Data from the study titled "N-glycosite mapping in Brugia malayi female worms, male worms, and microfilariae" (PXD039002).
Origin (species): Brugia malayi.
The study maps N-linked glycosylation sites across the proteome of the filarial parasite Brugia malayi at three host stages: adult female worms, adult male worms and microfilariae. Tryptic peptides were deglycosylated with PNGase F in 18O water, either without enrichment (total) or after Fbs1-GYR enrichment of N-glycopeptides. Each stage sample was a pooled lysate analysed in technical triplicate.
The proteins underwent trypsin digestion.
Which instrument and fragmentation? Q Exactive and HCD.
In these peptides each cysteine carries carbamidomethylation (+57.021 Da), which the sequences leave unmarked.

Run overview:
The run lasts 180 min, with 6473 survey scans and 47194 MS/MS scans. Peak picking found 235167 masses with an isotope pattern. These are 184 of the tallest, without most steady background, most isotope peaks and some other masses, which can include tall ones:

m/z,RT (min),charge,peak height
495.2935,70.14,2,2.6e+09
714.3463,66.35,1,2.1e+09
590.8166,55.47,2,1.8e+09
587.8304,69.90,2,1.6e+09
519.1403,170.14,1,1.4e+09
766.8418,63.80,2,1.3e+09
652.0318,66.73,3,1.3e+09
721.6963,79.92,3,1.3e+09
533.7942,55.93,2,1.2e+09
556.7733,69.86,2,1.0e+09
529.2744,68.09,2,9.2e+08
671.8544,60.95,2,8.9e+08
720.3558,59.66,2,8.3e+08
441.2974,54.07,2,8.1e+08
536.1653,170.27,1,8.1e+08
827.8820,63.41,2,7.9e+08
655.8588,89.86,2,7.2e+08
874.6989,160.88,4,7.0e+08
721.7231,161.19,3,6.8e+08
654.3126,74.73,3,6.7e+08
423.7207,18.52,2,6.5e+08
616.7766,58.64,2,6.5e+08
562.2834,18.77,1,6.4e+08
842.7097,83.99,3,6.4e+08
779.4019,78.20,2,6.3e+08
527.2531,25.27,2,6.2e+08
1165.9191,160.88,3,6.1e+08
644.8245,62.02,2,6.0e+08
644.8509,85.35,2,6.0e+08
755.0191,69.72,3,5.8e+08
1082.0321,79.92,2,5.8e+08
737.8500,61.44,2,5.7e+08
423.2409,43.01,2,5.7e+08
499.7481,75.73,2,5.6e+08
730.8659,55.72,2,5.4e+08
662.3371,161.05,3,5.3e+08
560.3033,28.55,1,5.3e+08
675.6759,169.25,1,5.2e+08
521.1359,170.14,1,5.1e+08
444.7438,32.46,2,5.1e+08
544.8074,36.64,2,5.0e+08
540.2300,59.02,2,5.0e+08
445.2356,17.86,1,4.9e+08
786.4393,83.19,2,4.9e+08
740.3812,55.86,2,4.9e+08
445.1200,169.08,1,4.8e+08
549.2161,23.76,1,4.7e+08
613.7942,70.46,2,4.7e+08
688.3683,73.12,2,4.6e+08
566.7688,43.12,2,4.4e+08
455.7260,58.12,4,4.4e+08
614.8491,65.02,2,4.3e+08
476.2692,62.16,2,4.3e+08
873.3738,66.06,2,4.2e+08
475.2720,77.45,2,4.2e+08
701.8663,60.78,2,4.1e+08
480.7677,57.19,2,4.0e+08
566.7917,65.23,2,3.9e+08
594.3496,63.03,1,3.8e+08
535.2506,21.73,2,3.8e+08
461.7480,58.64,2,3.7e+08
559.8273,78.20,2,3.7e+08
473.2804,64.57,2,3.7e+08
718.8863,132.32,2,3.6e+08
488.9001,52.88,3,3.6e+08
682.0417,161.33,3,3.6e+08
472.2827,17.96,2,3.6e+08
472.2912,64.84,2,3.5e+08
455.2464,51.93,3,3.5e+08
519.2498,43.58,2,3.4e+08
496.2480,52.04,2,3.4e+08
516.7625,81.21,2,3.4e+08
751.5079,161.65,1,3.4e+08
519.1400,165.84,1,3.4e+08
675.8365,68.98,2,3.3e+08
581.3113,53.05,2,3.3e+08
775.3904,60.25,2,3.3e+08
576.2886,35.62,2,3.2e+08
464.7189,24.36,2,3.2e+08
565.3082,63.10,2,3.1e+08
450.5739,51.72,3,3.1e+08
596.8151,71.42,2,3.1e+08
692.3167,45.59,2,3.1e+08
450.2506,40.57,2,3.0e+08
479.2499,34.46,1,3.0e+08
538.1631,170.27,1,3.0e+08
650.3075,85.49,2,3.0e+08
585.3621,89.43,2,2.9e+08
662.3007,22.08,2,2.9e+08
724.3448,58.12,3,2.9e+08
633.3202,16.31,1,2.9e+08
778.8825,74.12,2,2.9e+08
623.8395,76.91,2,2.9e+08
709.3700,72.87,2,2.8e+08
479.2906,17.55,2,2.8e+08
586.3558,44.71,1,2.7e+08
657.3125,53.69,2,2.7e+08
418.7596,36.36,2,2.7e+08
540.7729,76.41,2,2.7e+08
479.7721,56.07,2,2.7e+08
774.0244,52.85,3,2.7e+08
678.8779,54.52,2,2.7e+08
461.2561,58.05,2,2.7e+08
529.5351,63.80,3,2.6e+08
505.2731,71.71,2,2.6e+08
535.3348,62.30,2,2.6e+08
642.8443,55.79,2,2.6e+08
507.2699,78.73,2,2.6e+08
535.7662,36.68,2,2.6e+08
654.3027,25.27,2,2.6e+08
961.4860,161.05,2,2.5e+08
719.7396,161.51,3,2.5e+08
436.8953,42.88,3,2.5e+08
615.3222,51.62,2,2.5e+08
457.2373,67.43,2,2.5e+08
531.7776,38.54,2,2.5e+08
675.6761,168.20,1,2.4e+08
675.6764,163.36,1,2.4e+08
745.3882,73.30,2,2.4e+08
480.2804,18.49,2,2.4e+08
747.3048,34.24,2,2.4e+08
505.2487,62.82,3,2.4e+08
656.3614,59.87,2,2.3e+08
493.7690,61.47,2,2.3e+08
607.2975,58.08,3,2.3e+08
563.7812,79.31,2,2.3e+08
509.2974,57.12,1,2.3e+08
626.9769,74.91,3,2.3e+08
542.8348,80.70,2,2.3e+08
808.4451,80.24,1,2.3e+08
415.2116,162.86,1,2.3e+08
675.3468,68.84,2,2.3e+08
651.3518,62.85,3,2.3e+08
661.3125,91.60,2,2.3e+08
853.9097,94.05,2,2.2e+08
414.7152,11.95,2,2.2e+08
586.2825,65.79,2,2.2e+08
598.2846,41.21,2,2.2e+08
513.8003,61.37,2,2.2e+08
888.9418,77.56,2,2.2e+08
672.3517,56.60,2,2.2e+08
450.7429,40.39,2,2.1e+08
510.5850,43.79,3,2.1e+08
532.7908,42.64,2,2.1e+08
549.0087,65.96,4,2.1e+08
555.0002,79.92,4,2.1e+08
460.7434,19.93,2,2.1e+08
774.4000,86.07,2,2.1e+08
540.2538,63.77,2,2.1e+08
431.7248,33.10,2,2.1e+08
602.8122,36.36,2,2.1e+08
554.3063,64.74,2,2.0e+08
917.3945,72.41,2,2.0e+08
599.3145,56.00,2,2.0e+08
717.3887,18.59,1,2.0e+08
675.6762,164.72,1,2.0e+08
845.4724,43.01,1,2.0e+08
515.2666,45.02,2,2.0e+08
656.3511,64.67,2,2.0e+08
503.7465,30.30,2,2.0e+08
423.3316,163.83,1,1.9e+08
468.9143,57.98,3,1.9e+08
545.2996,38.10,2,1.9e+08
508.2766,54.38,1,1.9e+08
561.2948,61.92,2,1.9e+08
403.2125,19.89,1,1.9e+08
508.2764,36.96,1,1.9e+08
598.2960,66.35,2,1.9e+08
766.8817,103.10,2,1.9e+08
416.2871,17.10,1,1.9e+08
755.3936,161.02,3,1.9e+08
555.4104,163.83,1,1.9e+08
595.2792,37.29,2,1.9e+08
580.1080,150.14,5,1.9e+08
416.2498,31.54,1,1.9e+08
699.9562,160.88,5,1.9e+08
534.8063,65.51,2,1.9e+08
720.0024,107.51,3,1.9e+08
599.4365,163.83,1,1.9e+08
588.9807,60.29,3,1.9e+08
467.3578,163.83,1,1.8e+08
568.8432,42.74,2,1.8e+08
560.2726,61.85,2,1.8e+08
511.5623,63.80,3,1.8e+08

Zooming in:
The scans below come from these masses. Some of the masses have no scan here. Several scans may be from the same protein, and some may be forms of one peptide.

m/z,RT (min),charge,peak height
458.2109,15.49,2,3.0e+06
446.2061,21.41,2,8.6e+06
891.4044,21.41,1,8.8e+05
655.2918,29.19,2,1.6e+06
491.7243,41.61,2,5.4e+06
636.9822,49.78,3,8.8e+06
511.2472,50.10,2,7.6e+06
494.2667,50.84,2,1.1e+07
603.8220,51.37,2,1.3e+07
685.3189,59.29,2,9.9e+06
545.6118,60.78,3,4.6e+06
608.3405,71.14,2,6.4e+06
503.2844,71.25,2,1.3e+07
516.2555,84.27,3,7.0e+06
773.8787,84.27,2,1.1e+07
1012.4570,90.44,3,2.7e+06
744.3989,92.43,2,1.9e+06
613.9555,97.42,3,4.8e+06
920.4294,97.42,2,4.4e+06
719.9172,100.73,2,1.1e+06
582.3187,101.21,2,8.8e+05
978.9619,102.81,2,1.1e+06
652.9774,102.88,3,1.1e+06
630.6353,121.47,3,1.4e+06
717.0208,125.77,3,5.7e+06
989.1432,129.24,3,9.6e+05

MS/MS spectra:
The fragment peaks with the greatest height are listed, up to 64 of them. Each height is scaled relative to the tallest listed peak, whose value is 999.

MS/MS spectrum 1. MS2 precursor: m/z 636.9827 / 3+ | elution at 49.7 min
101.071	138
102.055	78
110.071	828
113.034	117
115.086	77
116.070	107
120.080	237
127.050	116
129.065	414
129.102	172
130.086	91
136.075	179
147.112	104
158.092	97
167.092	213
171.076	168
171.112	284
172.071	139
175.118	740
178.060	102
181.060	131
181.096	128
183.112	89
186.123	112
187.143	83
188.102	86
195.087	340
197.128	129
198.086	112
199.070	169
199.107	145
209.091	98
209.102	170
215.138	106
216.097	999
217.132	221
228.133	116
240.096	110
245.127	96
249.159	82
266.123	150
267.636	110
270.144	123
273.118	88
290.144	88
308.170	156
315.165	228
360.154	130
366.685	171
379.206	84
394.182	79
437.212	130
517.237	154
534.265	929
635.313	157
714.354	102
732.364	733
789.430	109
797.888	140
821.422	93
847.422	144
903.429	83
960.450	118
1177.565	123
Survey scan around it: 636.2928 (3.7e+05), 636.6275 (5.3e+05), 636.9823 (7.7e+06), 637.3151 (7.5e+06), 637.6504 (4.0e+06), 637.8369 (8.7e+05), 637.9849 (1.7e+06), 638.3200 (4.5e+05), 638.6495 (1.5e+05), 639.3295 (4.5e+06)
Peptide call: TNVLGHAQQGGNPTPFDR (0.99)
From: ATP-dependent 6-phosphofructokinase (bma-pfk-1.1.1, A0A0H5S305)
Ions assigned: 216.097 b2+, 534.265 y4+, 110.071 H immonium, 175.118 y1+, 732.364 y6+, 195.087 int. GH, 171.112 int. LG, 120.080 F immonium, 315.165 b3+, 217.132 int. PF-CO, 167.092 int. GH-CO, 366.685 y6++, 209.102 int. HA, 199.070 b2-NH3+, 635.313 y5+, 308.170 int. LGH, 517.237 y4-NH3+, 266.123 int. GHA, 199.107 int. PT, 847.422 y16++, 797.888 y15++, 172.071 int. GN, 101.071 Q immonium, 437.212 y3+, 360.154 int. PFD, 181.096 int. PT-H2O, 1177.565 b12+, 960.450 y9+, 198.086 b2-H2O+, 267.636 y4++, 714.354 y6-H2O+, 158.092 y1-NH3+, 245.127 int. PF, 821.422 b8+, 290.144 y2+, 273.118 y2-NH3+, 188.102 a2+, 379.206 int. LGHA, 903.429 y8+, 394.182 int. GHAQ

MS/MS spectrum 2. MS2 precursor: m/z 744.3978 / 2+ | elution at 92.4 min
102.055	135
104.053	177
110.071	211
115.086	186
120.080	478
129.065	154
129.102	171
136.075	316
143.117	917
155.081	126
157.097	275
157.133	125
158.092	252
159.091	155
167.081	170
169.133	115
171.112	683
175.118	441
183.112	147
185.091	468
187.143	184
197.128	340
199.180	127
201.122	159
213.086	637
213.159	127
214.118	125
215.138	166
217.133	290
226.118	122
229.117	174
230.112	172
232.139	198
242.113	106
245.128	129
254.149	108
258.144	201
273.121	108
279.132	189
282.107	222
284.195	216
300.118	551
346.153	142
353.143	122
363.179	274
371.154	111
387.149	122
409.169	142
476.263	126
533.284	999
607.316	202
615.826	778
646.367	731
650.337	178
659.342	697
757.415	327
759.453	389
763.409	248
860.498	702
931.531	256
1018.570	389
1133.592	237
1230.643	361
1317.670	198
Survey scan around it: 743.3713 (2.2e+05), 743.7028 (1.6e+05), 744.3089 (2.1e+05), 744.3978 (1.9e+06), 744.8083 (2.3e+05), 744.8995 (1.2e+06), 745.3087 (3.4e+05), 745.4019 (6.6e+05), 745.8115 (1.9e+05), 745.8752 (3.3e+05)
Peptide call: AVSPDSATLLGLMGR (0.99)
From: ATP-dependent 6-phosphofructokinase (bma-pfk-1.1.1, A0A0H5S305)
Ions assigned: 533.284 y5+, 143.117 a2+, 615.826 y12++, 646.367 y6+, 860.498 y8+, 659.342 y13++, 171.112 b2+, 213.086 int. PD, 300.118 int. SPD, 185.091 int. SP, 175.118 y1+, 1018.570 y10+, 759.453 y7+, 1230.643 y12+, 197.128 int. TL-H2O, 157.097 int. SP-CO, 363.179 y3+, 931.531 y9+, 158.092 y1-NH3+, 1133.592 y11+, 282.107 int. SPD-H2O, 284.195 int. LLG, 607.316 y12-NH3++, 258.144 b3+, 232.139 y2+, 1317.670 y13+, 187.143 int. TL-CO, 650.337 y13-H2O++, 104.053 M immonium, 167.081 int. SP-H2O, 215.138 int. TL, 346.153 y3-NH3+, 476.263 y4+, 387.149 int. SPDS, 371.154 int. PDSA

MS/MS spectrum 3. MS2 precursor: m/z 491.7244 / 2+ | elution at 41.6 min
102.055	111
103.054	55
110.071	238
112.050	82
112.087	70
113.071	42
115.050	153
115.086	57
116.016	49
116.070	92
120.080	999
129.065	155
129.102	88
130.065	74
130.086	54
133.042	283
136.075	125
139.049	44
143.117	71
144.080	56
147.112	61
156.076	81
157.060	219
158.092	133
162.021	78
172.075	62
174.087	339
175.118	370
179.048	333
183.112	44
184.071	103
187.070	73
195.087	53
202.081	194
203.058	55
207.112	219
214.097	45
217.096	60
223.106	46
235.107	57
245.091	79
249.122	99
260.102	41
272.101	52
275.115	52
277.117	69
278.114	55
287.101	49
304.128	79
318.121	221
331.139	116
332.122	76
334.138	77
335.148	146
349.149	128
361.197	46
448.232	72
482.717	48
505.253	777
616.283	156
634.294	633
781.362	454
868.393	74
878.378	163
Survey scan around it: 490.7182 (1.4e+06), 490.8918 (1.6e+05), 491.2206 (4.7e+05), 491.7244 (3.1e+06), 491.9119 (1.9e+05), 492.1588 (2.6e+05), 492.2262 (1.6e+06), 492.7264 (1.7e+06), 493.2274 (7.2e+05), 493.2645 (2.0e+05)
Peptide call: NSFEGLCR (0.99)
From: ATP-dependent 6-phosphofructokinase (bma-pfk-1.1.1, A0A0H5S305)
Ions assigned: 120.080 F immonium, 505.253 y4+, 634.294 y5+, 781.362 y6+, 175.118 y1+, 174.087 a2+, 133.042 C(cam) immonium, 318.121 y2-NH3+, 207.112 int. SF-CO, 202.081 b2+, 616.283 y5-H2O+, 335.148 y2+, 158.092 y1-NH3+, 349.149 b3+, 331.139 b3-H2O+, 102.055 E immonium, 184.071 b2-H2O+, 249.122 int. FE-CO, 334.138 int. FEG, 332.122 b3-NH3+, 868.393 y7+, 187.070 int. EG, 448.232 y3+, 112.087 R-NH3 immonium, 277.117 int. FE, 217.096 int. SF-H2O, 235.107 int. SF, 482.717 prec-H2O++

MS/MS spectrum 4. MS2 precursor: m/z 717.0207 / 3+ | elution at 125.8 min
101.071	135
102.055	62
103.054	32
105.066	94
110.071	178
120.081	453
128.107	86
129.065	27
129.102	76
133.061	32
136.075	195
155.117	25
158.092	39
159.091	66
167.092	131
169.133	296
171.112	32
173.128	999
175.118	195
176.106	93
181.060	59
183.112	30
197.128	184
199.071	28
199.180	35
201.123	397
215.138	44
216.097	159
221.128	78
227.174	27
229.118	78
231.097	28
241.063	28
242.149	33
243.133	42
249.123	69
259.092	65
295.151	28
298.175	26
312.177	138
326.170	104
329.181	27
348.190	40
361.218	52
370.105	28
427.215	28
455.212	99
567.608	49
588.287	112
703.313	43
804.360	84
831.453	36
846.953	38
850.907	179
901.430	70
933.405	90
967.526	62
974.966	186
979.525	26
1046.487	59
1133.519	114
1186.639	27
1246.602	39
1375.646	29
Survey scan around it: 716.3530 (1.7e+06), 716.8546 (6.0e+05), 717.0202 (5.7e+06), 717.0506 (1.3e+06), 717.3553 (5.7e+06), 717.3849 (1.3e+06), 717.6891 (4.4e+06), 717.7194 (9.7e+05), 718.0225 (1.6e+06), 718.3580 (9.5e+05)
Peptide call: TVFTPVEELSLETDFEHR (0.99)
From: ATP-dependent 6-phosphofructokinase (bma-pfk-1.1.1, A0A0H5S305)
Ions assigned: 173.128 a2+, 120.081 F immonium, 201.123 b2+, 169.133 int. PV-CO, 175.118 y1+, 974.966 y16++, 197.128 int. PV, 850.907 y14++, 110.071 H immonium, 312.177 y2+, 1133.519 y9+, 588.287 y4+, 326.170 int. PVE, 455.212 int. PVEE, 933.405 y7+, 804.360 y6+, 221.128 int. FT-CO, 229.118 int. VE, 901.430 y15++, 249.123 int. FT, 259.092 int. EE, 102.055 E immonium, 1046.487 y8+, 215.138 int. EL-CO, 703.313 y5+, 243.133 int. EL, 348.190 b3+, 158.092 y1-NH3+, 1246.602 y10+, 183.112 b2-H2O+, 1375.646 y11+, 295.151 y2-NH3+, 427.215 int. TPVE, 231.097 int. ET, 298.175 int. TPV

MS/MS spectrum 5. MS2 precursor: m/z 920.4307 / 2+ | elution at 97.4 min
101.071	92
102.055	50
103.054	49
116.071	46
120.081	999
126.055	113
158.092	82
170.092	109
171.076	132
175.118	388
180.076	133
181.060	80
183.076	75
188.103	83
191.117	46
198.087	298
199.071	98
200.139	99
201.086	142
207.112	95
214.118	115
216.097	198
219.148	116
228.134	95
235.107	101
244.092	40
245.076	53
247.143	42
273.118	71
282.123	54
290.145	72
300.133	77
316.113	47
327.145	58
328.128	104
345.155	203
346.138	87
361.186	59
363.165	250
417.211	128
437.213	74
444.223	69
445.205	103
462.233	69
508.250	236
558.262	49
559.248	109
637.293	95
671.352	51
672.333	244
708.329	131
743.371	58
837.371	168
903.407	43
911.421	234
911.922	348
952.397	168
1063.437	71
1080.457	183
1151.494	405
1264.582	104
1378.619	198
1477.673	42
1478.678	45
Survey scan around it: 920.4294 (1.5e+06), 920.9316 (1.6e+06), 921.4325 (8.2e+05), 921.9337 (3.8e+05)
Peptide call: QSFVNLAQDEAEAFDR (0.99)
From: Bm6307 (Bm1_14400, A0A0I9N3X1)
Ions assigned: 120.081 F immonium, 1151.494 y10+, 175.118 y1+, 911.922 prec-H2O++ M+1, 198.087 b2-H2O+, 363.165 b3+, 672.333 b6-NH3+, 508.250 y4+, 911.421 prec-H2O++, 345.155 b3-H2O+, 216.097 b2+, 1378.619 y12+, 1080.457 y9+, 837.371 y7+, 952.397 y8+, 201.086 int. EA, 708.329 y6+, 219.148 int. FV-CO, 214.118 int. VN, 559.248 b5-NH3+, 1264.582 y11+, 445.205 b4-NH3+, 235.107 int. SF, 200.139 int. NL-CO, 199.071 b2-NH3+, 637.293 y5+, 228.134 int. NL, 207.112 int. SF-CO, 101.071 a1+, 346.138 b3-NH3+, 188.103 a2+, 158.092 y1-NH3+, 183.076 int. EA-H2O, 437.213 y3+, 290.145 y2+, 1063.437 y9-NH3+, 273.118 y2-NH3+, 444.223 b4-H2O+, 462.233 b4+, 361.186 int. FVN, 743.371 b7-NH3+, 245.076 int. DE, 671.352 b6-H2O+, 102.055 E immonium, 558.262 b5-H2O+, 316.113 int. DEA, 247.143 int. FV, 244.092 int. QD

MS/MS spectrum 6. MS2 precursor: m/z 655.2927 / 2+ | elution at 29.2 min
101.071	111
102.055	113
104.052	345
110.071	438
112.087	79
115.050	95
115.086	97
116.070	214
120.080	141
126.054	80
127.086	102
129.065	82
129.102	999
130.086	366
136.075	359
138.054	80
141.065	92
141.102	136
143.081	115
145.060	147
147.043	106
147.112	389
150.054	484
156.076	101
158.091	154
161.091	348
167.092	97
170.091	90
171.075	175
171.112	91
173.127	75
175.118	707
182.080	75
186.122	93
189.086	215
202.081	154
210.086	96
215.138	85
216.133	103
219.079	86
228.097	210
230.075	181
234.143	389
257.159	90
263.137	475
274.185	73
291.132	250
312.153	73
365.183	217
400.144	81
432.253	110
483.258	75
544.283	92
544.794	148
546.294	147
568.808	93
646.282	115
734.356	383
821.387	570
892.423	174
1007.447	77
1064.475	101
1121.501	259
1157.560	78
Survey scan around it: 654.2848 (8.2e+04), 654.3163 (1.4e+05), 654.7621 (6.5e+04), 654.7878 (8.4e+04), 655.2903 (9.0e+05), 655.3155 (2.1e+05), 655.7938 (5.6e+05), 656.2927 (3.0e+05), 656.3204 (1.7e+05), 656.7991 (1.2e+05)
Peptide call: TSGGDASGMNSAVR (0.99)
From: ATP-dependent 6-phosphofructokinase (bma-pfk-1.1.1, A0A0H5S305)
Ions assigned: 175.118 y1+, 821.387 y8+, 734.356 y7+, 161.091 a2+, 104.052 M immonium, 1121.501 y12+, 189.086 b2+, 228.097 b3-H2O+, 230.075 int. GGD, 171.075 b2-H2O+, 892.423 y9+, 158.091 y1-NH3+, 202.081 int. SGG, 546.294 y5+, 646.282 prec-H2O++, 432.253 y4+, 1064.475 y11+, 257.159 y2-NH3+, 400.144 b5-H2O+, 112.087 R-NH3 immonium, 1007.447 y10+, 274.185 y2+

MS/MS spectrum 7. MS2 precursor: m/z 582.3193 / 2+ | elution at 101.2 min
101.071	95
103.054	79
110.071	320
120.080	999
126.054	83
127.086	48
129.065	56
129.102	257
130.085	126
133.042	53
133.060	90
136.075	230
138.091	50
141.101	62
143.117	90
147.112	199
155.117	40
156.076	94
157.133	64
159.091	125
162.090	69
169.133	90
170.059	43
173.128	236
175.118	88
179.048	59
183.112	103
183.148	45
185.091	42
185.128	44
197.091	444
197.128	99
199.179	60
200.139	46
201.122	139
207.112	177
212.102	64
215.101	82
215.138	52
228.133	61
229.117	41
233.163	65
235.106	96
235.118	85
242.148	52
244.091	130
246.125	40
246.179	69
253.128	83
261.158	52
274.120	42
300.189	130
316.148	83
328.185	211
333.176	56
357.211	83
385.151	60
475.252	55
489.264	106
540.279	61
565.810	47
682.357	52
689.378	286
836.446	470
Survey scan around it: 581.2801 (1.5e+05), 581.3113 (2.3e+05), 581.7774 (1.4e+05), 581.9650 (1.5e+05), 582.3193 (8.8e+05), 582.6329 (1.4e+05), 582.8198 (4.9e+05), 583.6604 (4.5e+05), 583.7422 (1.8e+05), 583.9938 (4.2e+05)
Peptide call: (+42.01)-TALFSIDQVK (0.90)
From: Dynactin subunit 4 (Bma-dnc-4, A0A0K0J5Q5)
Ions assigned: 120.080 F immonium, 836.446 y7+, 197.091 b2-H2O+, 689.378 y6+, 129.102 y1-H2O+, 173.128 int. SI-CO, 328.185 b3+, 147.112 y1+, 207.112 int. FS-CO, 201.122 int. SI, 300.189 a3+, 244.091 int. DQ, 130.085 y1-NH3+, 489.264 y4+, 183.112 int. SI-H2O, 235.106 int. FS, 101.071 Q immonium, 316.148 int. SID, 357.211 y3-NH3+, 215.101 b2+, 246.179 y2+, 233.163 int. LF-CO, 157.133 int. AL-CO, 228.133 int. QV, 475.252 b4+, 261.158 int. LF, 200.139 int. QV-CO, 185.128 int. AL, 229.117 int. ID

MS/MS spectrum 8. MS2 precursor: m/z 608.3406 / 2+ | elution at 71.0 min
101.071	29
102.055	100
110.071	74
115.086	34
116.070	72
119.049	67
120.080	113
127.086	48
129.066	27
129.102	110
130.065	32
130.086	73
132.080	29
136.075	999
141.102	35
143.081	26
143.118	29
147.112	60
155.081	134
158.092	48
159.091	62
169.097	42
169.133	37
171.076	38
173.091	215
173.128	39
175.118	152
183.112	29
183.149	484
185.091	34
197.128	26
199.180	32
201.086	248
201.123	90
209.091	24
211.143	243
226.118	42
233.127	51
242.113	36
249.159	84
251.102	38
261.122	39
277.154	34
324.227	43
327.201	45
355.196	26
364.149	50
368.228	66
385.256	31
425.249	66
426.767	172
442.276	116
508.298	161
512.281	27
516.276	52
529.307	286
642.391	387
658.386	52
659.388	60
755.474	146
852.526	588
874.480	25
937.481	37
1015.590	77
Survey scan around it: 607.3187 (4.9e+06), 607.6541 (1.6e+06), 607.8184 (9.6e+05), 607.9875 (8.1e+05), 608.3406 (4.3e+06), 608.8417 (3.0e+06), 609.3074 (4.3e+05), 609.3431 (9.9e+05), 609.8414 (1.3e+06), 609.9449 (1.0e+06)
Peptide call: AEYPILSGPIR (0.99)
From: Actin-interacting protein 1 (Bm13695, A0A0K0IYL8)
Ions assigned: 136.075 Y immonium, 852.526 y8+, 183.149 int. PI-CO, 642.391 y6+, 529.307 y5+, 201.086 b2+, 211.143 int. PI, 173.091 a2+, 426.767 y8++, 508.298 y9++, 175.118 y1+, 755.474 y7+, 155.081 int. GP, 442.276 y4+, 102.055 E immonium, 201.123 int. LS, 1015.590 y9+, 425.249 y4-NH3+, 368.228 y3-NH3+, 233.127 int. YP-CO, 364.149 b3+, 158.092 y1-NH3+, 127.086 int. GP-CO, 324.227 int. PIL, 261.122 int. YP, 173.128 int. LS-CO, 242.113 int. SGP, 385.256 y3+, 183.112 int. LS-H2O, 512.281 y5-NH3+, 355.196 int. LSGP

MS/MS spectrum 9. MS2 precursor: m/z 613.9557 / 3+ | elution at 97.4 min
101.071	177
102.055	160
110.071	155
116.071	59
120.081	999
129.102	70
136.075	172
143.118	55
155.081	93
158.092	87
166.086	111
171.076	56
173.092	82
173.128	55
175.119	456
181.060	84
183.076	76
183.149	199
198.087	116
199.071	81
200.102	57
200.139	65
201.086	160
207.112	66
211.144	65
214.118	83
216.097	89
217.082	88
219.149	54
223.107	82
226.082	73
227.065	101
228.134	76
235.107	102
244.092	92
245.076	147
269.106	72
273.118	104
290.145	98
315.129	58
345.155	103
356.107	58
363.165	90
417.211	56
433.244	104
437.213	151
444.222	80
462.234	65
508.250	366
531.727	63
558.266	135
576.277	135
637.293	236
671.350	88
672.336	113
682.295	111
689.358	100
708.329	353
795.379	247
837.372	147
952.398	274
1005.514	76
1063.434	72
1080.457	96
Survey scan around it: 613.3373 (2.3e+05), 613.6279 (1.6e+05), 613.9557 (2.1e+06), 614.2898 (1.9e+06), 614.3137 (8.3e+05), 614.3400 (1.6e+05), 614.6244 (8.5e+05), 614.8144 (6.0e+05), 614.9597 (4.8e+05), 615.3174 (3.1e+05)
Same neutral mass as scan 5, in a different charge state and at about the same time. Shared peaks include scan 5's y2+, y3+, y4+, y5+, y6+, y7+, y8+ and y9+.
Peptide call: QSFVNLAQDEAEAFDR (0.99)
From: Bm6307 (Bm1_14400, A0A0I9N3X1)
Ions assigned: 120.081 F immonium, 175.119 y1+, 508.250 y4+, 708.329 y6+, 952.398 y8+, 637.293 y5+, 101.071 a1+, 201.086 int. EA, 102.055 E immonium, 437.213 y3+, 245.076 int. DE, 837.372 y7+, 558.266 b5-H2O+, 576.277 b5+, 198.087 b2-H2O+, 672.336 b6-NH3+, 273.118 y2-NH3+, 345.155 b3-H2O+, 235.107 int. SF, 227.065 int. DE-H2O, 689.358 b6+, 290.145 y2+, 1080.457 y9+, 244.092 int. QD, 363.165 b3+, 216.097 b2+, 217.082 int. DE-CO, 671.350 b6-H2O+, 158.092 y1-NH3+, 214.118 int. VN, 173.092 int. EA-CO, 199.071 b2-NH3+, 444.222 b4-H2O+, 183.076 int. EA-H2O, 228.134 int. NL, 1063.434 y9-NH3+, 207.112 int. SF-CO, 200.139 int. NL-CO, 462.234 b4+, 531.727 y9-H2O++, 315.129 int. AQD, 200.102 int. AQ

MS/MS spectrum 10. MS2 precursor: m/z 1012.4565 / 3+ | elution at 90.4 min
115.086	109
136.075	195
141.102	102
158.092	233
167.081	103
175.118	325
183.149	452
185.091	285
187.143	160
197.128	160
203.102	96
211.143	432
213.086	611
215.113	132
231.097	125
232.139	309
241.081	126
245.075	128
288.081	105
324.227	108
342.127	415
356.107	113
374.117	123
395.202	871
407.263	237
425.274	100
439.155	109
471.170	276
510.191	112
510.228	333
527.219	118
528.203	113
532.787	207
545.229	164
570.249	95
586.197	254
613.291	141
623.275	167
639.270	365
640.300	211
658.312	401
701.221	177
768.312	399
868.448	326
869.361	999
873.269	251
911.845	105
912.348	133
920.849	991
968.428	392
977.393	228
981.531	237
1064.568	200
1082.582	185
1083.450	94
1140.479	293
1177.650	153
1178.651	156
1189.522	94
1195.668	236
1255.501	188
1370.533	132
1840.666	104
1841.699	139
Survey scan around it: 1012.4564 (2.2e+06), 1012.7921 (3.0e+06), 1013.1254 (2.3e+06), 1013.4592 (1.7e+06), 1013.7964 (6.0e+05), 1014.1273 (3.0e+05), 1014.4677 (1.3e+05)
Peptide call: IGGSGTNAPIITLPDEEDDGDVTEEDYGR (0.99)
From: Bm6307 (Bm1_14400, A0A0I9N3X1)
Ions assigned: 869.361 y7+, 920.849 y16++, 395.202 y3+, 213.086 int. PD, 183.149 int. PI-CO, 211.143 int. PI, 342.127 int. PDE, 658.312 b8+, 768.312 y6+, 968.428 y8+, 639.270 y5+, 510.228 y4+, 868.448 b10+, 175.118 y1+, 232.139 y2+, 1140.479 y10+, 185.091 int. PD-CO, 471.170 int. PDEE, 586.197 int. PDEED, 981.531 b11+, 1195.668 b13+, 158.092 y1-NH3+, 977.393 y17++, 640.300 b8-H2O+, 1064.568 b12-H2O+, 136.075 Y immonium, 1255.501 y11+, 1082.582 b12+, 701.221 int. PDEEDD, 1178.651 b13-H2O+ M+1, 1177.650 b13-H2O+, 912.348 y16-H2O++ M+1, 215.113 y2-NH3+, 1370.533 y12+, 245.075 int. DE, 231.097 int. TE, 374.117 int. DEE, 356.107 int. DEE-H2O, 324.227 int. PII, 911.845 y16-H2O++, 288.081 int. DDG, 425.274 int. PIIT, 203.102 int. TE-CO, 570.249 b7-NH3+, 1189.522 y21++, 1083.450 y9+

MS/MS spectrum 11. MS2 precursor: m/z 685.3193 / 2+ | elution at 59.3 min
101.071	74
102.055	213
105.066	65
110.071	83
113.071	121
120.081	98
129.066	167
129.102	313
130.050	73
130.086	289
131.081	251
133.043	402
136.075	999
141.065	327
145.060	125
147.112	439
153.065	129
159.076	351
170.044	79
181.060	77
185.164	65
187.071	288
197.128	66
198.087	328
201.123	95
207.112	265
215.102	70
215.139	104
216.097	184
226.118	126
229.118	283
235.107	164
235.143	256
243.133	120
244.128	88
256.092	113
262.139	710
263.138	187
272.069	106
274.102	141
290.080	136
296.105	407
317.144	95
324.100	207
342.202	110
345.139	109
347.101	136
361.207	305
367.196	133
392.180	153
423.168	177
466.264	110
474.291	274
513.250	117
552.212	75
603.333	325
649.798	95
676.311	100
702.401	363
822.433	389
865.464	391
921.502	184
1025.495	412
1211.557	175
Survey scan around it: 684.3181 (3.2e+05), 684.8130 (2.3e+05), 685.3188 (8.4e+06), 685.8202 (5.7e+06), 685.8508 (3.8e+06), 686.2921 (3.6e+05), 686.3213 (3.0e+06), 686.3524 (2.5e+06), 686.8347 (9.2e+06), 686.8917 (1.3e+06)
Peptide call: ASGECYVELVDK (0.99)
From: Bm10721 (Bm10721, A0A1P6BHJ0)
Ions assigned: 136.075 Y immonium, 262.139 y2+, 147.112 y1+, 1025.495 y8+, 296.105 int. CY-CO, 133.043 C(cam) immonium, 865.464 y7+, 702.401 y6+, 159.076 b2+, 198.087 b3-H2O+, 141.065 b2-H2O+, 603.333 y5+, 129.102 y1-H2O+, 361.207 y3+, 130.086 y1-NH3+, 187.071 int. GE, 229.118 int. VE, 474.291 y4+, 235.143 int. YV-CO, 131.081 a2+, 102.055 E immonium, 324.100 int. CY, 263.138 int. YV, 216.097 b3+, 423.168 int. CYV, 1211.557 y10+, 392.180 int. YVE, 274.102 int. SGE, 290.080 int. EC, 347.101 int. GEC, 145.060 int. SG, 243.133 int. EL, 513.250 y8++, 256.092 int. SGE-H2O, 342.202 int. VEL, 345.139 b4+, 272.069 int. EC-H2O, 215.139 int. EL-CO, 676.311 prec-H2O++, 201.123 int. VE-CO, 317.144 a4+, 649.798 y11++, 244.128 y2-H2O+, 552.212 int. ECYV, 215.102 int. VD
Another precursor seems to contribute: YASQVGALDVGYK, charge 2, m/z 685.85; its peaks: 235.107 b2+, 367.196 y3+, 466.264 y4+, 822.433 y8+, 921.502 y9+

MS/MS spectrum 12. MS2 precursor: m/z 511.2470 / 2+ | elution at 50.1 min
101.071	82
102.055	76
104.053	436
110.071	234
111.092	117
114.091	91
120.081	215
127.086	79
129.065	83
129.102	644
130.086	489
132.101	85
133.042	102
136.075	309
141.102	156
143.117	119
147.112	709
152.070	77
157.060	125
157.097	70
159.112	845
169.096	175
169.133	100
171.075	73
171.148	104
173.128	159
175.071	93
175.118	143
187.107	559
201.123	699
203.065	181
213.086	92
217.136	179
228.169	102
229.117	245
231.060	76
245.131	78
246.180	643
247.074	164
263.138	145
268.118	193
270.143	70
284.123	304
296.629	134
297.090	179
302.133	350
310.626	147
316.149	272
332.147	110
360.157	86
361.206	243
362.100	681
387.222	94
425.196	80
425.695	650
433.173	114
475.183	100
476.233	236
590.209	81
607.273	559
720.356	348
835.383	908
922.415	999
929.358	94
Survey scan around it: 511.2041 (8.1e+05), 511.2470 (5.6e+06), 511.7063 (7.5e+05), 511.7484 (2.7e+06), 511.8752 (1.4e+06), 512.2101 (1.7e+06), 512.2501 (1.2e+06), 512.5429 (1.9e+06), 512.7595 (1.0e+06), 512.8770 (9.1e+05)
Peptide call: VSDIMDDVK (0.99)
From: ATP-dependent 6-phosphofructokinase (bma-pfk-1.1.1, A0A0H5S305)
Ions assigned: 922.415 y8+, 835.383 y7+, 159.112 a2+, 147.112 y1+, 201.123 int. DI-CO, 362.100 int. MDD, 129.102 y1-H2O+, 246.180 y2+, 607.273 y5+, 187.107 b2+, 130.086 y1-NH3+, 104.053 M immonium, 302.133 b3+, 720.356 y6+, 284.123 b3-H2O+, 316.149 int. SDI, 229.117 int. DI, 361.206 y3+, 476.233 y4+, 203.065 int. SD, 217.136 int. IM-CO, 169.096 b2-H2O+, 247.074 int. MD, 228.169 y2-H2O+, 475.183 int. DIMD, 175.071 int. SD-CO, 360.157 int. DIM, 245.131 int. IM, 231.060 int. DD

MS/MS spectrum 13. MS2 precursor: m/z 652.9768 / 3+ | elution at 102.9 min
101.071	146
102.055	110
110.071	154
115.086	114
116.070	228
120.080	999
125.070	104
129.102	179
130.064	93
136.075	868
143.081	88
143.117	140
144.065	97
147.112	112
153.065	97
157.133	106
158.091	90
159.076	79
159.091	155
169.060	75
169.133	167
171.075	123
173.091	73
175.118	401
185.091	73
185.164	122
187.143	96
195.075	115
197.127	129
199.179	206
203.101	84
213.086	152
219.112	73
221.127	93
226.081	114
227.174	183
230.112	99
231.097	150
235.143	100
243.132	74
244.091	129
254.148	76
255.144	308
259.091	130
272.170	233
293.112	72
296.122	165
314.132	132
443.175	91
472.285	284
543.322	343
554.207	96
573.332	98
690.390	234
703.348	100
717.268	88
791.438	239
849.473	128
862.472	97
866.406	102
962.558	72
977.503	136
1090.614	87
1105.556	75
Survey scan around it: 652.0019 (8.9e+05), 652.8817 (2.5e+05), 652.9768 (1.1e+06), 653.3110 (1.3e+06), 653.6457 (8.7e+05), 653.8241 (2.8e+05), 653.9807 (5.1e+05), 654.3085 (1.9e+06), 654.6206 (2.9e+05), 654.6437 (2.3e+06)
Peptide call: (+42.01)-TSTEEYVQDATFASLPR (0.99)
From: Actin-interacting protein 1 (Bm13695, A0A0K0IYL8)
Ions assigned: 120.080 F immonium, 136.075 Y immonium, 175.118 y1+, 543.322 y5+, 255.144 y2-NH3+, 472.285 y4+, 791.438 y7+, 690.390 y6+, 272.170 y2+, 116.070 a1+, 213.086 b2-H2O+, 231.097 b2+, 101.071 Q immonium, 977.503 y9+, 314.132 b3-H2O+, 259.091 int. EE, 244.091 int. QD, 102.055 E immonium, 144.065 b1+, 862.472 y8+, 443.175 b4-H2O+, 158.091 y1-NH3+, 203.101 a2+, 159.076 int. AS, 1105.556 y10+, 219.112 int. FA, 173.091 int. AT, 293.112 int. EY

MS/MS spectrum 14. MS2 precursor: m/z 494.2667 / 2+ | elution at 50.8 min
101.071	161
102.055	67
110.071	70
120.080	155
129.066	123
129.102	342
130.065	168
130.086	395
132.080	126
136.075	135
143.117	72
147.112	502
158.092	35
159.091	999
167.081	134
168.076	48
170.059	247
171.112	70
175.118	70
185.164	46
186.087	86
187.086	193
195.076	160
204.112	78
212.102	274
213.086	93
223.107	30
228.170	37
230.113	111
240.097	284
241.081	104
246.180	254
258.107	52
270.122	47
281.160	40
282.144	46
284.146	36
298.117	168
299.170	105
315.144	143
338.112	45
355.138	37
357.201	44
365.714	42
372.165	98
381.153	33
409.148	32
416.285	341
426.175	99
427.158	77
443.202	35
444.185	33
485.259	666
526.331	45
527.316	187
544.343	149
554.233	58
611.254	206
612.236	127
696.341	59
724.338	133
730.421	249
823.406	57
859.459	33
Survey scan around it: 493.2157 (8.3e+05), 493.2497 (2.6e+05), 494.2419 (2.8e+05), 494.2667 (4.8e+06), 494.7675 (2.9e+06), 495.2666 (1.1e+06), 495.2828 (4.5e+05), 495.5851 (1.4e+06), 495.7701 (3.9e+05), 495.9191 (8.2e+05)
Peptide call: QEWQGLVK (0.99)
From: ATP-dependent 6-phosphofructokinase (bma-pfk-1.1.1, A0A0H5S305)
Ions assigned: 159.091 W immonium, 485.259 prec-H2O++, 147.112 y1+, 130.086 y1-NH3+, 129.102 y1-H2O+, 416.285 y4+, 240.097 b2-H2O+, 246.180 y2+, 730.421 y6+, 611.254 b5-H2O+, 527.316 y5-NH3+, 101.071 a1+, 544.343 y5+, 315.144 int. WQ, 724.338 b6-H2O+, 612.236 b5-NH3+, 230.113 a2+, 299.170 int. QGL, 241.081 b2-NH3+, 426.175 b3-H2O+, 372.165 int. WQG, 186.087 int. QG, 427.158 b3-NH3+, 143.117 int. GL-CO, 171.112 int. GL, 102.055 E immonium, 554.233 b4-H2O+, 823.406 b7-H2O+, 258.107 b2+, 357.201 y6-NH3++, 365.714 y6++, 228.170 y2-H2O+, 158.092 int. QG-CO, 859.459 y7+, 444.185 b3+

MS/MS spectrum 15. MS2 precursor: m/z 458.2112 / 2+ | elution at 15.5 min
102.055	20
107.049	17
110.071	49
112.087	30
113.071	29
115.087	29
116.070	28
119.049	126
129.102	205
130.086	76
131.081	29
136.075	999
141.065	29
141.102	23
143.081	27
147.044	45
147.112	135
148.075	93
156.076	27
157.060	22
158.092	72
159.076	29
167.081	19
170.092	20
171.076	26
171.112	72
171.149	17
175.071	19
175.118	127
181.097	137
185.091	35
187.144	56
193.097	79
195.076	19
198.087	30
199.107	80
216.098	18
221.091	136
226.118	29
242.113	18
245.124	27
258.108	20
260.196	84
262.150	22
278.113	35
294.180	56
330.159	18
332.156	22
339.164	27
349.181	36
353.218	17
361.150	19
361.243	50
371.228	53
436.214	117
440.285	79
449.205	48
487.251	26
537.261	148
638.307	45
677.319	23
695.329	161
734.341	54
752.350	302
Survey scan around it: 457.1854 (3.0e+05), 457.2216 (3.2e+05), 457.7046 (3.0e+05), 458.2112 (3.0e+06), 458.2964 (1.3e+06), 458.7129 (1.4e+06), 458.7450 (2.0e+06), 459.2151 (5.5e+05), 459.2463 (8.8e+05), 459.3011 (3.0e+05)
Peptide call: YGGTTSSSR (0.99)
From: Bm6307 (Bm1_14400, A0A0I9N3X1)
Ions assigned: 136.075 Y immonium, 752.350 y8+, 695.329 y7+, 537.261 y5+, 221.091 b2+, 175.118 y1+, 436.214 y4+, 193.097 a2+, 158.092 y1-NH3+, 734.341 y8-H2O+, 449.205 prec-H2O++, 638.307 y6+, 349.181 y3+, 278.113 b3+, 112.087 R-NH3 immonium, 198.087 int. GGT-H2O, 141.065 int. GT-H2O, 159.076 int. GT, 131.081 int. GT-CO, 339.164 y7-H2O++, 245.124 y2-NH3+, 677.319 y7-H2O+, 157.060 int. SS-H2O, 332.156 y3-NH3+, 262.150 y2+, 175.071 int. SS, 361.150 b4-H2O+, 216.098 int. GGT

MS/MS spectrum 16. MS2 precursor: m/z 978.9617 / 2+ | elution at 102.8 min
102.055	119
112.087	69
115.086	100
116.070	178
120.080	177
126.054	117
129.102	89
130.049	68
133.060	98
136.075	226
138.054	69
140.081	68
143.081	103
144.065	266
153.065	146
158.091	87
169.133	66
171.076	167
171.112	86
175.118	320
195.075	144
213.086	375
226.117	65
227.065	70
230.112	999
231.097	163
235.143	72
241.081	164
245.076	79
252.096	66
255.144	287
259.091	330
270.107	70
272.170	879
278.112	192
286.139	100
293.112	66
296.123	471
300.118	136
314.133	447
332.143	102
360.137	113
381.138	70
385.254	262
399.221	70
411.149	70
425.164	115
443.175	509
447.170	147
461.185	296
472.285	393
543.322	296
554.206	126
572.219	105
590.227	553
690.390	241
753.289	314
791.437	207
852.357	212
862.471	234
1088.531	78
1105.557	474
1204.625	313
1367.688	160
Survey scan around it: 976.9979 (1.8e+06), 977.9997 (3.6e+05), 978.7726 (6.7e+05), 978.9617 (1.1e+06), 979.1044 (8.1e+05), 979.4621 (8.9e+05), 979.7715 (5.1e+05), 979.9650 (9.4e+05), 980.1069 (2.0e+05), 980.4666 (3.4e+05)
The same neutral mass as scan 13, in a different charge state and at about the same time. Recurring here: scan 13's y1+, y2+, y4+, y5+, y6+, y7+, y8+ and y10+.
Peptide call: (+42.01)-TSTEEYVQDATFASLPR (0.99)
From: Actin-interacting protein 1 (Bm13695, A0A0K0IYL8)
Ions assigned: 272.170 y2+, 590.227 b5+, 443.175 b4-H2O+, 1105.557 y10+, 314.133 b3-H2O+, 472.285 y4+, 213.086 b2-H2O+, 259.091 int. EE, 175.118 y1+, 753.289 b6+, 1204.625 y11+, 543.322 y5+, 461.185 b4+, 255.144 y2-NH3+, 144.065 b1+, 385.254 y3+, 690.390 y6+, 862.471 y8+, 136.075 Y immonium, 852.357 b7+, 791.437 y7+, 116.070 a1+, 120.080 F immonium, 241.081 int. EE-H2O, 231.097 b2+, 1367.688 y12+, 447.170 int. STEE, 102.055 E immonium, 360.137 int. TEE, 572.219 b5-H2O+, 332.143 b3+, 158.091 y1-NH3+, 1088.531 y10-NH3+, 112.087 R-NH3 immonium, 293.112 int. EY

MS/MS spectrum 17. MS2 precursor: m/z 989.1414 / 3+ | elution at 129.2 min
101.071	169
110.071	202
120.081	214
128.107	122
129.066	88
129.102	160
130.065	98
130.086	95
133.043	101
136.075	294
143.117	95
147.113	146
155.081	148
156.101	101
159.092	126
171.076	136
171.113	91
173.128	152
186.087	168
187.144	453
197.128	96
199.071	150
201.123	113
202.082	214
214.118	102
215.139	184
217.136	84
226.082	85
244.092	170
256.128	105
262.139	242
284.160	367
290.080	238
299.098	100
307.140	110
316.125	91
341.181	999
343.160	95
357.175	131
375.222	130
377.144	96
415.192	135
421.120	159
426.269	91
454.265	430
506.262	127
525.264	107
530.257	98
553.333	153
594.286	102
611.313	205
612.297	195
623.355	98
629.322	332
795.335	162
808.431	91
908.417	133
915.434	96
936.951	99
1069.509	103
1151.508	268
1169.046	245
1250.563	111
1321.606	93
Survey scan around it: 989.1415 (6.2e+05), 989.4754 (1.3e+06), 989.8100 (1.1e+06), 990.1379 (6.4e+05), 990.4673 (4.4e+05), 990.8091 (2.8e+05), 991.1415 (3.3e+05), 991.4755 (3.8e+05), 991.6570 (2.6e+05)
Peptide call: TISNNVPGTSLSLGSDTAVNEICEMIDK (0.90)
From: ATP-dependent 6-phosphofructokinase (bma-pfk-1.1.1, A0A0H5S305)
Ions assigned: 187.144 a2+, 284.160 b3-H2O+, 629.322 b6+, 1151.508 y9+, 1169.046 y22++, 262.139 y2+, 611.313 b6-H2O+, 612.297 b6-NH3+, 215.139 b2+, 795.335 y6+, 129.102 y1-H2O+, 421.120 int. CEM, 147.113 y1+, 415.192 int. SNNV, 908.417 y7+, 357.175 int. NEI, 375.222 y3+, 506.262 y4+, 1250.563 y10+, 256.128 int. PGT, 133.043 C(cam) immonium, 530.257 b5+, 197.128 b2-H2O+, 343.160 int. VNE, 130.086 y1-NH3+, 1321.606 y11+, 316.125 int. SNN

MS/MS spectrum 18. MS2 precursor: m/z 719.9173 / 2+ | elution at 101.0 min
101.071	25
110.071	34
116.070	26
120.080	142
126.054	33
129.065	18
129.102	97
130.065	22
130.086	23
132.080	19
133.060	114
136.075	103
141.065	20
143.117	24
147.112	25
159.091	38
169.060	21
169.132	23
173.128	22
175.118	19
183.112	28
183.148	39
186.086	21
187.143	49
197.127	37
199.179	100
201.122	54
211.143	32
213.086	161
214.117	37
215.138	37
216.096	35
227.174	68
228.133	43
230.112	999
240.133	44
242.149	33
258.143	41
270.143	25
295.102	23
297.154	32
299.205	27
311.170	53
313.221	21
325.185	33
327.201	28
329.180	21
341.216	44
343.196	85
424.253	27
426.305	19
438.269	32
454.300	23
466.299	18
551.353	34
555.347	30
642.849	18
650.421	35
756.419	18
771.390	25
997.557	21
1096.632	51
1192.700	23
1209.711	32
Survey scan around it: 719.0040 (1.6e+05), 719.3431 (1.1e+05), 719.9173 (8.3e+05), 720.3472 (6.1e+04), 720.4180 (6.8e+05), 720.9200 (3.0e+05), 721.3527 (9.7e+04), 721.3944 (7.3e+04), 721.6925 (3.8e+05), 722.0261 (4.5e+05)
Peptide call: no confident match

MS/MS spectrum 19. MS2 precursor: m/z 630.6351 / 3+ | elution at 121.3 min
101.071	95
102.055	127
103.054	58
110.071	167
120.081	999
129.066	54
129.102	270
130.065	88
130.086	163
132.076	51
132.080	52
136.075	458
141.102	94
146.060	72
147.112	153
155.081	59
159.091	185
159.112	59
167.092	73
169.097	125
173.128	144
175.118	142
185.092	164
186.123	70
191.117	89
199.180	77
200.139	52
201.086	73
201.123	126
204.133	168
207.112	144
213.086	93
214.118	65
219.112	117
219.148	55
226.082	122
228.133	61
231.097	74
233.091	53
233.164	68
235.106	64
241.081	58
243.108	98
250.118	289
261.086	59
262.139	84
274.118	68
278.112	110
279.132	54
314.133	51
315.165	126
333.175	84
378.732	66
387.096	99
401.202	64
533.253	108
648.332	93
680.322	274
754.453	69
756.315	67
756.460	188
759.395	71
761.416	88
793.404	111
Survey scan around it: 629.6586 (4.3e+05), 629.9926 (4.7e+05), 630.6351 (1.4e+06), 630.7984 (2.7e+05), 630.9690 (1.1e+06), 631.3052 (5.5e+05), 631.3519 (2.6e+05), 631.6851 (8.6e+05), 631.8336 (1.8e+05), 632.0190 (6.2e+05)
Peptide call: NYTTEFVNQLFAEEGK (0.99)
From: ATP-dependent 6-phosphofructokinase (bma-pfk-1.1.1, A0A0H5S305)
Ions assigned: 120.081 F immonium, 136.075 Y immonium, 250.118 a2+, 680.322 y6+, 129.102 y1-H2O+, 204.133 y2+, 130.086 y1-NH3+, 147.112 y1+, 102.055 E immonium, 315.165 y3-H2O+, 219.112 int. FA, 793.404 y7+, 278.112 b2+, 533.253 y5+, 243.108 int. NQ, 101.071 Q immonium, 213.086 int. TE-H2O, 191.117 int. FA-CO, 333.175 y3+, 231.097 int. TE, 167.092 y3++, 201.086 int. AE, 186.123 y2-H2O+, 756.315 b6+, 214.118 int. VN, 261.086 b2-NH3+

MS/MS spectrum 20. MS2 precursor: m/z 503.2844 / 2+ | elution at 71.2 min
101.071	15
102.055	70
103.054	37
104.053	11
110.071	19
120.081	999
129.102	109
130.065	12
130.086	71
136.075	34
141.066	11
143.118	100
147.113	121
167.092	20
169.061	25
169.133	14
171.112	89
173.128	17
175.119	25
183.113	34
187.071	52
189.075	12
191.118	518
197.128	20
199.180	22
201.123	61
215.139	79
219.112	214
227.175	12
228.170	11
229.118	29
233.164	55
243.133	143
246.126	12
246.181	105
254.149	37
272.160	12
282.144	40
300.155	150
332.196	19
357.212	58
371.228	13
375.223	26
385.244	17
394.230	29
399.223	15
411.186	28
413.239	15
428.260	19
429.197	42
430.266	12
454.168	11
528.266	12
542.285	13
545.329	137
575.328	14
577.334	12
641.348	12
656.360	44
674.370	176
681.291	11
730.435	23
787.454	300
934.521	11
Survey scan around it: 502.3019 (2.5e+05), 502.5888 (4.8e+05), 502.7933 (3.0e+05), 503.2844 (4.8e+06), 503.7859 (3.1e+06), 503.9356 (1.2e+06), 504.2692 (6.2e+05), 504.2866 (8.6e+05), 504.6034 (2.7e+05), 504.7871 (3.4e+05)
Peptide call: AFLEGLEVK (0.99)
From: Bm10721 (Bm10721, A0A1P6BHJ0)
Ions assigned: 120.081 F immonium, 191.118 a2+, 787.454 y7+, 219.112 b2+, 674.370 y6+, 300.155 int. LEG, 243.133 int. LE, 545.329 y5+, 147.113 y1+, 129.102 y1-H2O+, 246.181 y2+, 143.118 int. GL-CO, 171.112 int. GL, 215.139 int. LE-CO, 130.086 y1-NH3+, 102.055 E immonium, 201.123 int. EV-CO, 357.212 y3-H2O+, 187.071 int. EG, 656.360 y6-H2O+, 429.197 int. EGLE, 282.144 int. LEG-H2O, 394.230 y7++, 229.118 int. EV, 375.223 y3+, 169.061 int. EG-H2O, 332.196 b3+, 399.223 int. GLEV, 413.239 int. LEGL, 228.170 y2-H2O+, 934.521 y8+

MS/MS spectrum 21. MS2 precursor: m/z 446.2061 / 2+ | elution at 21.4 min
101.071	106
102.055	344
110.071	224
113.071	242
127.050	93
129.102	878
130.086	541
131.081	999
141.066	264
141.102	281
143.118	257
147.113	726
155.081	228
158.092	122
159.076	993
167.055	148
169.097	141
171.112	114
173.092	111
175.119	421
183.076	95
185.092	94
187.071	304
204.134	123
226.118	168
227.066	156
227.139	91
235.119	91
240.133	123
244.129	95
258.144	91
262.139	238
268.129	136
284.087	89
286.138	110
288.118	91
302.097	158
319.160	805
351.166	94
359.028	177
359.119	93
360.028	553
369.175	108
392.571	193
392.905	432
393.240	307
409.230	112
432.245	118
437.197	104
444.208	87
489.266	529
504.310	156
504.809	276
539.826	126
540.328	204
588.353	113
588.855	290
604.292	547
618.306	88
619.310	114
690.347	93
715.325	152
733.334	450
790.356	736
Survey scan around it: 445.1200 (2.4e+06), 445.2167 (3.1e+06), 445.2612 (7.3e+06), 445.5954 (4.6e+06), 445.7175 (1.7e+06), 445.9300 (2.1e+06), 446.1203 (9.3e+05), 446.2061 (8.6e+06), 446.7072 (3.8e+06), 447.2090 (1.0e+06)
Peptide call: TGEDGIGDK (0.99)
From: Bm6307 (Bm1_14400, A0A0I9N3X1)
Ions assigned: 131.081 a2+, 159.076 b2+, 129.102 y1-H2O+, 319.160 y3+, 790.356 y8+, 147.113 y1+, 604.292 y6+, 130.086 y1-NH3+, 489.266 y5+, 733.334 y7+, 102.055 E immonium, 187.071 int. GE, 141.066 b2-H2O+, 143.118 int. GI-CO, 262.139 y2+, 302.097 int. GED, 715.325 y7-H2O+, 432.245 y4+, 171.112 int. GI, 286.138 int. DGI, 437.197 prec-H2O++, 244.129 y2-H2O+, 359.119 int. GEDG, 288.118 b3+, 284.087 int. GED-H2O

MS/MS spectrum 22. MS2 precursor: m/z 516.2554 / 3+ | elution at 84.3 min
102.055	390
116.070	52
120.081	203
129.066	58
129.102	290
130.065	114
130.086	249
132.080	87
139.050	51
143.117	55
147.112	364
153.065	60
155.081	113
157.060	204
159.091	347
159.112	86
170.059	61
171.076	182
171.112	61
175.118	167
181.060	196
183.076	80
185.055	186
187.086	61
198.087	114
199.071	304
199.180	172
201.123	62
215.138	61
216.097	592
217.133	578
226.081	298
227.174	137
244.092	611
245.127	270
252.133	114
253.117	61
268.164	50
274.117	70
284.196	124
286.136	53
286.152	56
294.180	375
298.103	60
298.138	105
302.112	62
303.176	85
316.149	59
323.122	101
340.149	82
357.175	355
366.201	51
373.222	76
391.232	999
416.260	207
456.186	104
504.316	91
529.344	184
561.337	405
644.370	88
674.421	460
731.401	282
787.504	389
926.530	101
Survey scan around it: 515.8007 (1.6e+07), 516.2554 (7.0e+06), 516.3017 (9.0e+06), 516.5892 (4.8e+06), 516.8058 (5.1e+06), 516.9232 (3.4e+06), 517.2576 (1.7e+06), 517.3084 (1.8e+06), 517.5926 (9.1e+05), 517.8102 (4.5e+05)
Peptide call: EADWQSVSDIIQR (0.99)
From: ATP-dependent 6-phosphofructokinase (bma-pfk-1.1.1, A0A0H5S305)
Ions assigned: 102.055 a1+, 159.091 W immonium, 731.401 y6+, 416.260 y3+, 529.344 y4+, 175.118 y1+, 644.370 y5+, 303.176 y2+, 183.076 b2-H2O+, 298.103 b3-H2O+, 286.152 y2-NH3+, 366.201 y6++
Another precursor seems to contribute: NELLGLPFK, charge 2, m/z 515.80; its peaks: 147.112 y1+, 244.092 b2+, 294.180 y2+, 357.175 b3+, 391.232 y3+, 504.316 y4+, 561.337 y5+, 674.421 y6+, 787.504 y7+

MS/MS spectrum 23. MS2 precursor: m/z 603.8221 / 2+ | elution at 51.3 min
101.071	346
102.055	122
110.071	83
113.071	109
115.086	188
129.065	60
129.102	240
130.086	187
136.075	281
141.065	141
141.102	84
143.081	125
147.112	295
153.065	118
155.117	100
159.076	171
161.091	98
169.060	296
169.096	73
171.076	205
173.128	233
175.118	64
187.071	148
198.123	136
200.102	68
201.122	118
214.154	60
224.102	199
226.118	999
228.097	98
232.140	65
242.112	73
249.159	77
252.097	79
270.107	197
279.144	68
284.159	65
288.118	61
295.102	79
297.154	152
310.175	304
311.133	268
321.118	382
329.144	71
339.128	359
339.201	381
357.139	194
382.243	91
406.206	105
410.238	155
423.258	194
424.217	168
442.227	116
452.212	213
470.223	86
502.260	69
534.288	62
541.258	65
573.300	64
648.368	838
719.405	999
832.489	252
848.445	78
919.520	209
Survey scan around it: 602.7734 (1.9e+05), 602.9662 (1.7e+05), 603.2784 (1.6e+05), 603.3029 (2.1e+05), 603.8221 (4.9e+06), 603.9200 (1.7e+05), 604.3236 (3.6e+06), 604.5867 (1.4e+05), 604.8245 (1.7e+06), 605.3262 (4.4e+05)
Peptide call: EGTSIAPQIYK (0.99)
From: ATP-dependent 6-phosphofructokinase (bma-pfk-1.1.1, A0A0H5S305)
Ions assigned: 226.118 int. PQ, 719.405 y6+, 648.368 y5+, 339.201 int. PQI, 101.071 Q immonium, 310.175 y2+, 169.060 b2-H2O+, 147.112 y1+, 136.075 Y immonium, 832.489 y7+, 129.102 y1-H2O+, 173.128 int. SI-CO, 919.520 y8+, 270.107 b3-H2O+, 357.139 b4-H2O+, 423.258 y3+, 130.086 y1-NH3+, 159.076 a2+, 410.238 int. IAPQ, 297.154 int. APQ, 187.071 b2+, 198.123 int. PQ-CO, 102.055 a1+, 201.122 int. SI, 470.223 b5-H2O+, 141.102 int. AP-CO, 169.096 int. AP, 502.260 int. PQIY, 541.258 b6-H2O+, 534.288 y4-NH3+, 288.118 b3+

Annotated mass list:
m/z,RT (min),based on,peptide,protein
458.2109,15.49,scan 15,YGGTTSSSR,Bm6307 (A0A0I9N3X1)
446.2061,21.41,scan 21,TGEDGIGDK,Bm6307 (A0A0I9N3X1)
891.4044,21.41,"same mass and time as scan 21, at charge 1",TGEDGIGDK,Bm6307 (A0A0I9N3X1)
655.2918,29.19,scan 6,TSGGDASGMNSAVR,bma-pfk-1.1.1
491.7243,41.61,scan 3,NSFEGLCR,bma-pfk-1.1.1
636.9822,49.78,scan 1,TNVLGHAQQGGNPTPFDR,bma-pfk-1.1.1
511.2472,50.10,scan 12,VSDIMDDVK,bma-pfk-1.1.1
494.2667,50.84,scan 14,QEWQGLVK,bma-pfk-1.1.1
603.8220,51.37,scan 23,EGTSIAPQIYK,bma-pfk-1.1.1
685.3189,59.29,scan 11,ASGECYVELVDK,Bm10721 (A0A1P6BHJ0)
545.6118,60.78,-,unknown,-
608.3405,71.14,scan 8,AEYPILSGPIR,Actin-interacting protein 1 (A0A0K0IYL8)
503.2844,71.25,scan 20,AFLEGLEVK,Bm10721 (A0A1P6BHJ0)
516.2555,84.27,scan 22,EADWQSVSDIIQR,bma-pfk-1.1.1
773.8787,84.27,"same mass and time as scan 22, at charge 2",EADWQSVSDIIQR,bma-pfk-1.1.1
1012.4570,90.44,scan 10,IGGSGTNAPIITLPDEEDDGDVTEEDYGR,Bm6307 (A0A0I9N3X1)
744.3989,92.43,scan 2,AVSPDSATLLGLMGR,bma-pfk-1.1.1
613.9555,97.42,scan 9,QSFVNLAQDEAEAFDR,Bm6307 (A0A0I9N3X1)
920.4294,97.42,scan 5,QSFVNLAQDEAEAFDR,Bm6307 (A0A0I9N3X1)
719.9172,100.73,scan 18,unknown,-
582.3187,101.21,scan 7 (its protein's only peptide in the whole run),(+42.01)-TALFSIDQVK,Bma-dnc-4 (rests on one peptide)
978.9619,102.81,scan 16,(+42.01)-TSTEEYVQDATFASLPR,Actin-interacting protein 1 (A0A0K0IYL8)
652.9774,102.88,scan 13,(+42.01)-TSTEEYVQDATFASLPR,Actin-interacting protein 1 (A0A0K0IYL8)
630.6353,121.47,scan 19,NYTTEFVNQLFAEEGK,bma-pfk-1.1.1
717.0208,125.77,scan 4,TVFTPVEELSLETDFEHR,bma-pfk-1.1.1
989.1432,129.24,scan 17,TISNNVPGTSLSLGSDTAVNEICEMIDK,bma-pfk-1.1.1

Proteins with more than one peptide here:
- Scans 1, 2, 3, 4, 6, 12, 14, 17, 19, 22 and 23: 11 peptides of ATP-dependent 6-phosphofructokinase (bma-pfk-1.1.1, A0A0H5S305). These scans cover residues 71-81, 89-102, 134-146, 197-204, 507-514, 597-624, 671-679, 703-718, 725-742, 773-787 and 789-806 of its 845 residues.
- Scans 5, 9, 10, 15 and 21: 4 peptides of Bm6307 (Bm1_14400, A0A0I9N3X1). These scans cover residues 139-147, 175-190, 219-227 and 233-261 of its 308 residues.
- Scans 8, 13 and 16: 2 peptides of Actin-interacting protein 1 (Bm13695, A0A0K0IYL8). These scans cover residues 2-18 and 100-110 of its 614 residues.
- Scans 11 and 20: 2 peptides of Bm10721 (Bm10721, A0A1P6BHJ0). These scans cover residues 72-80 and 92-103 of its 539 residues.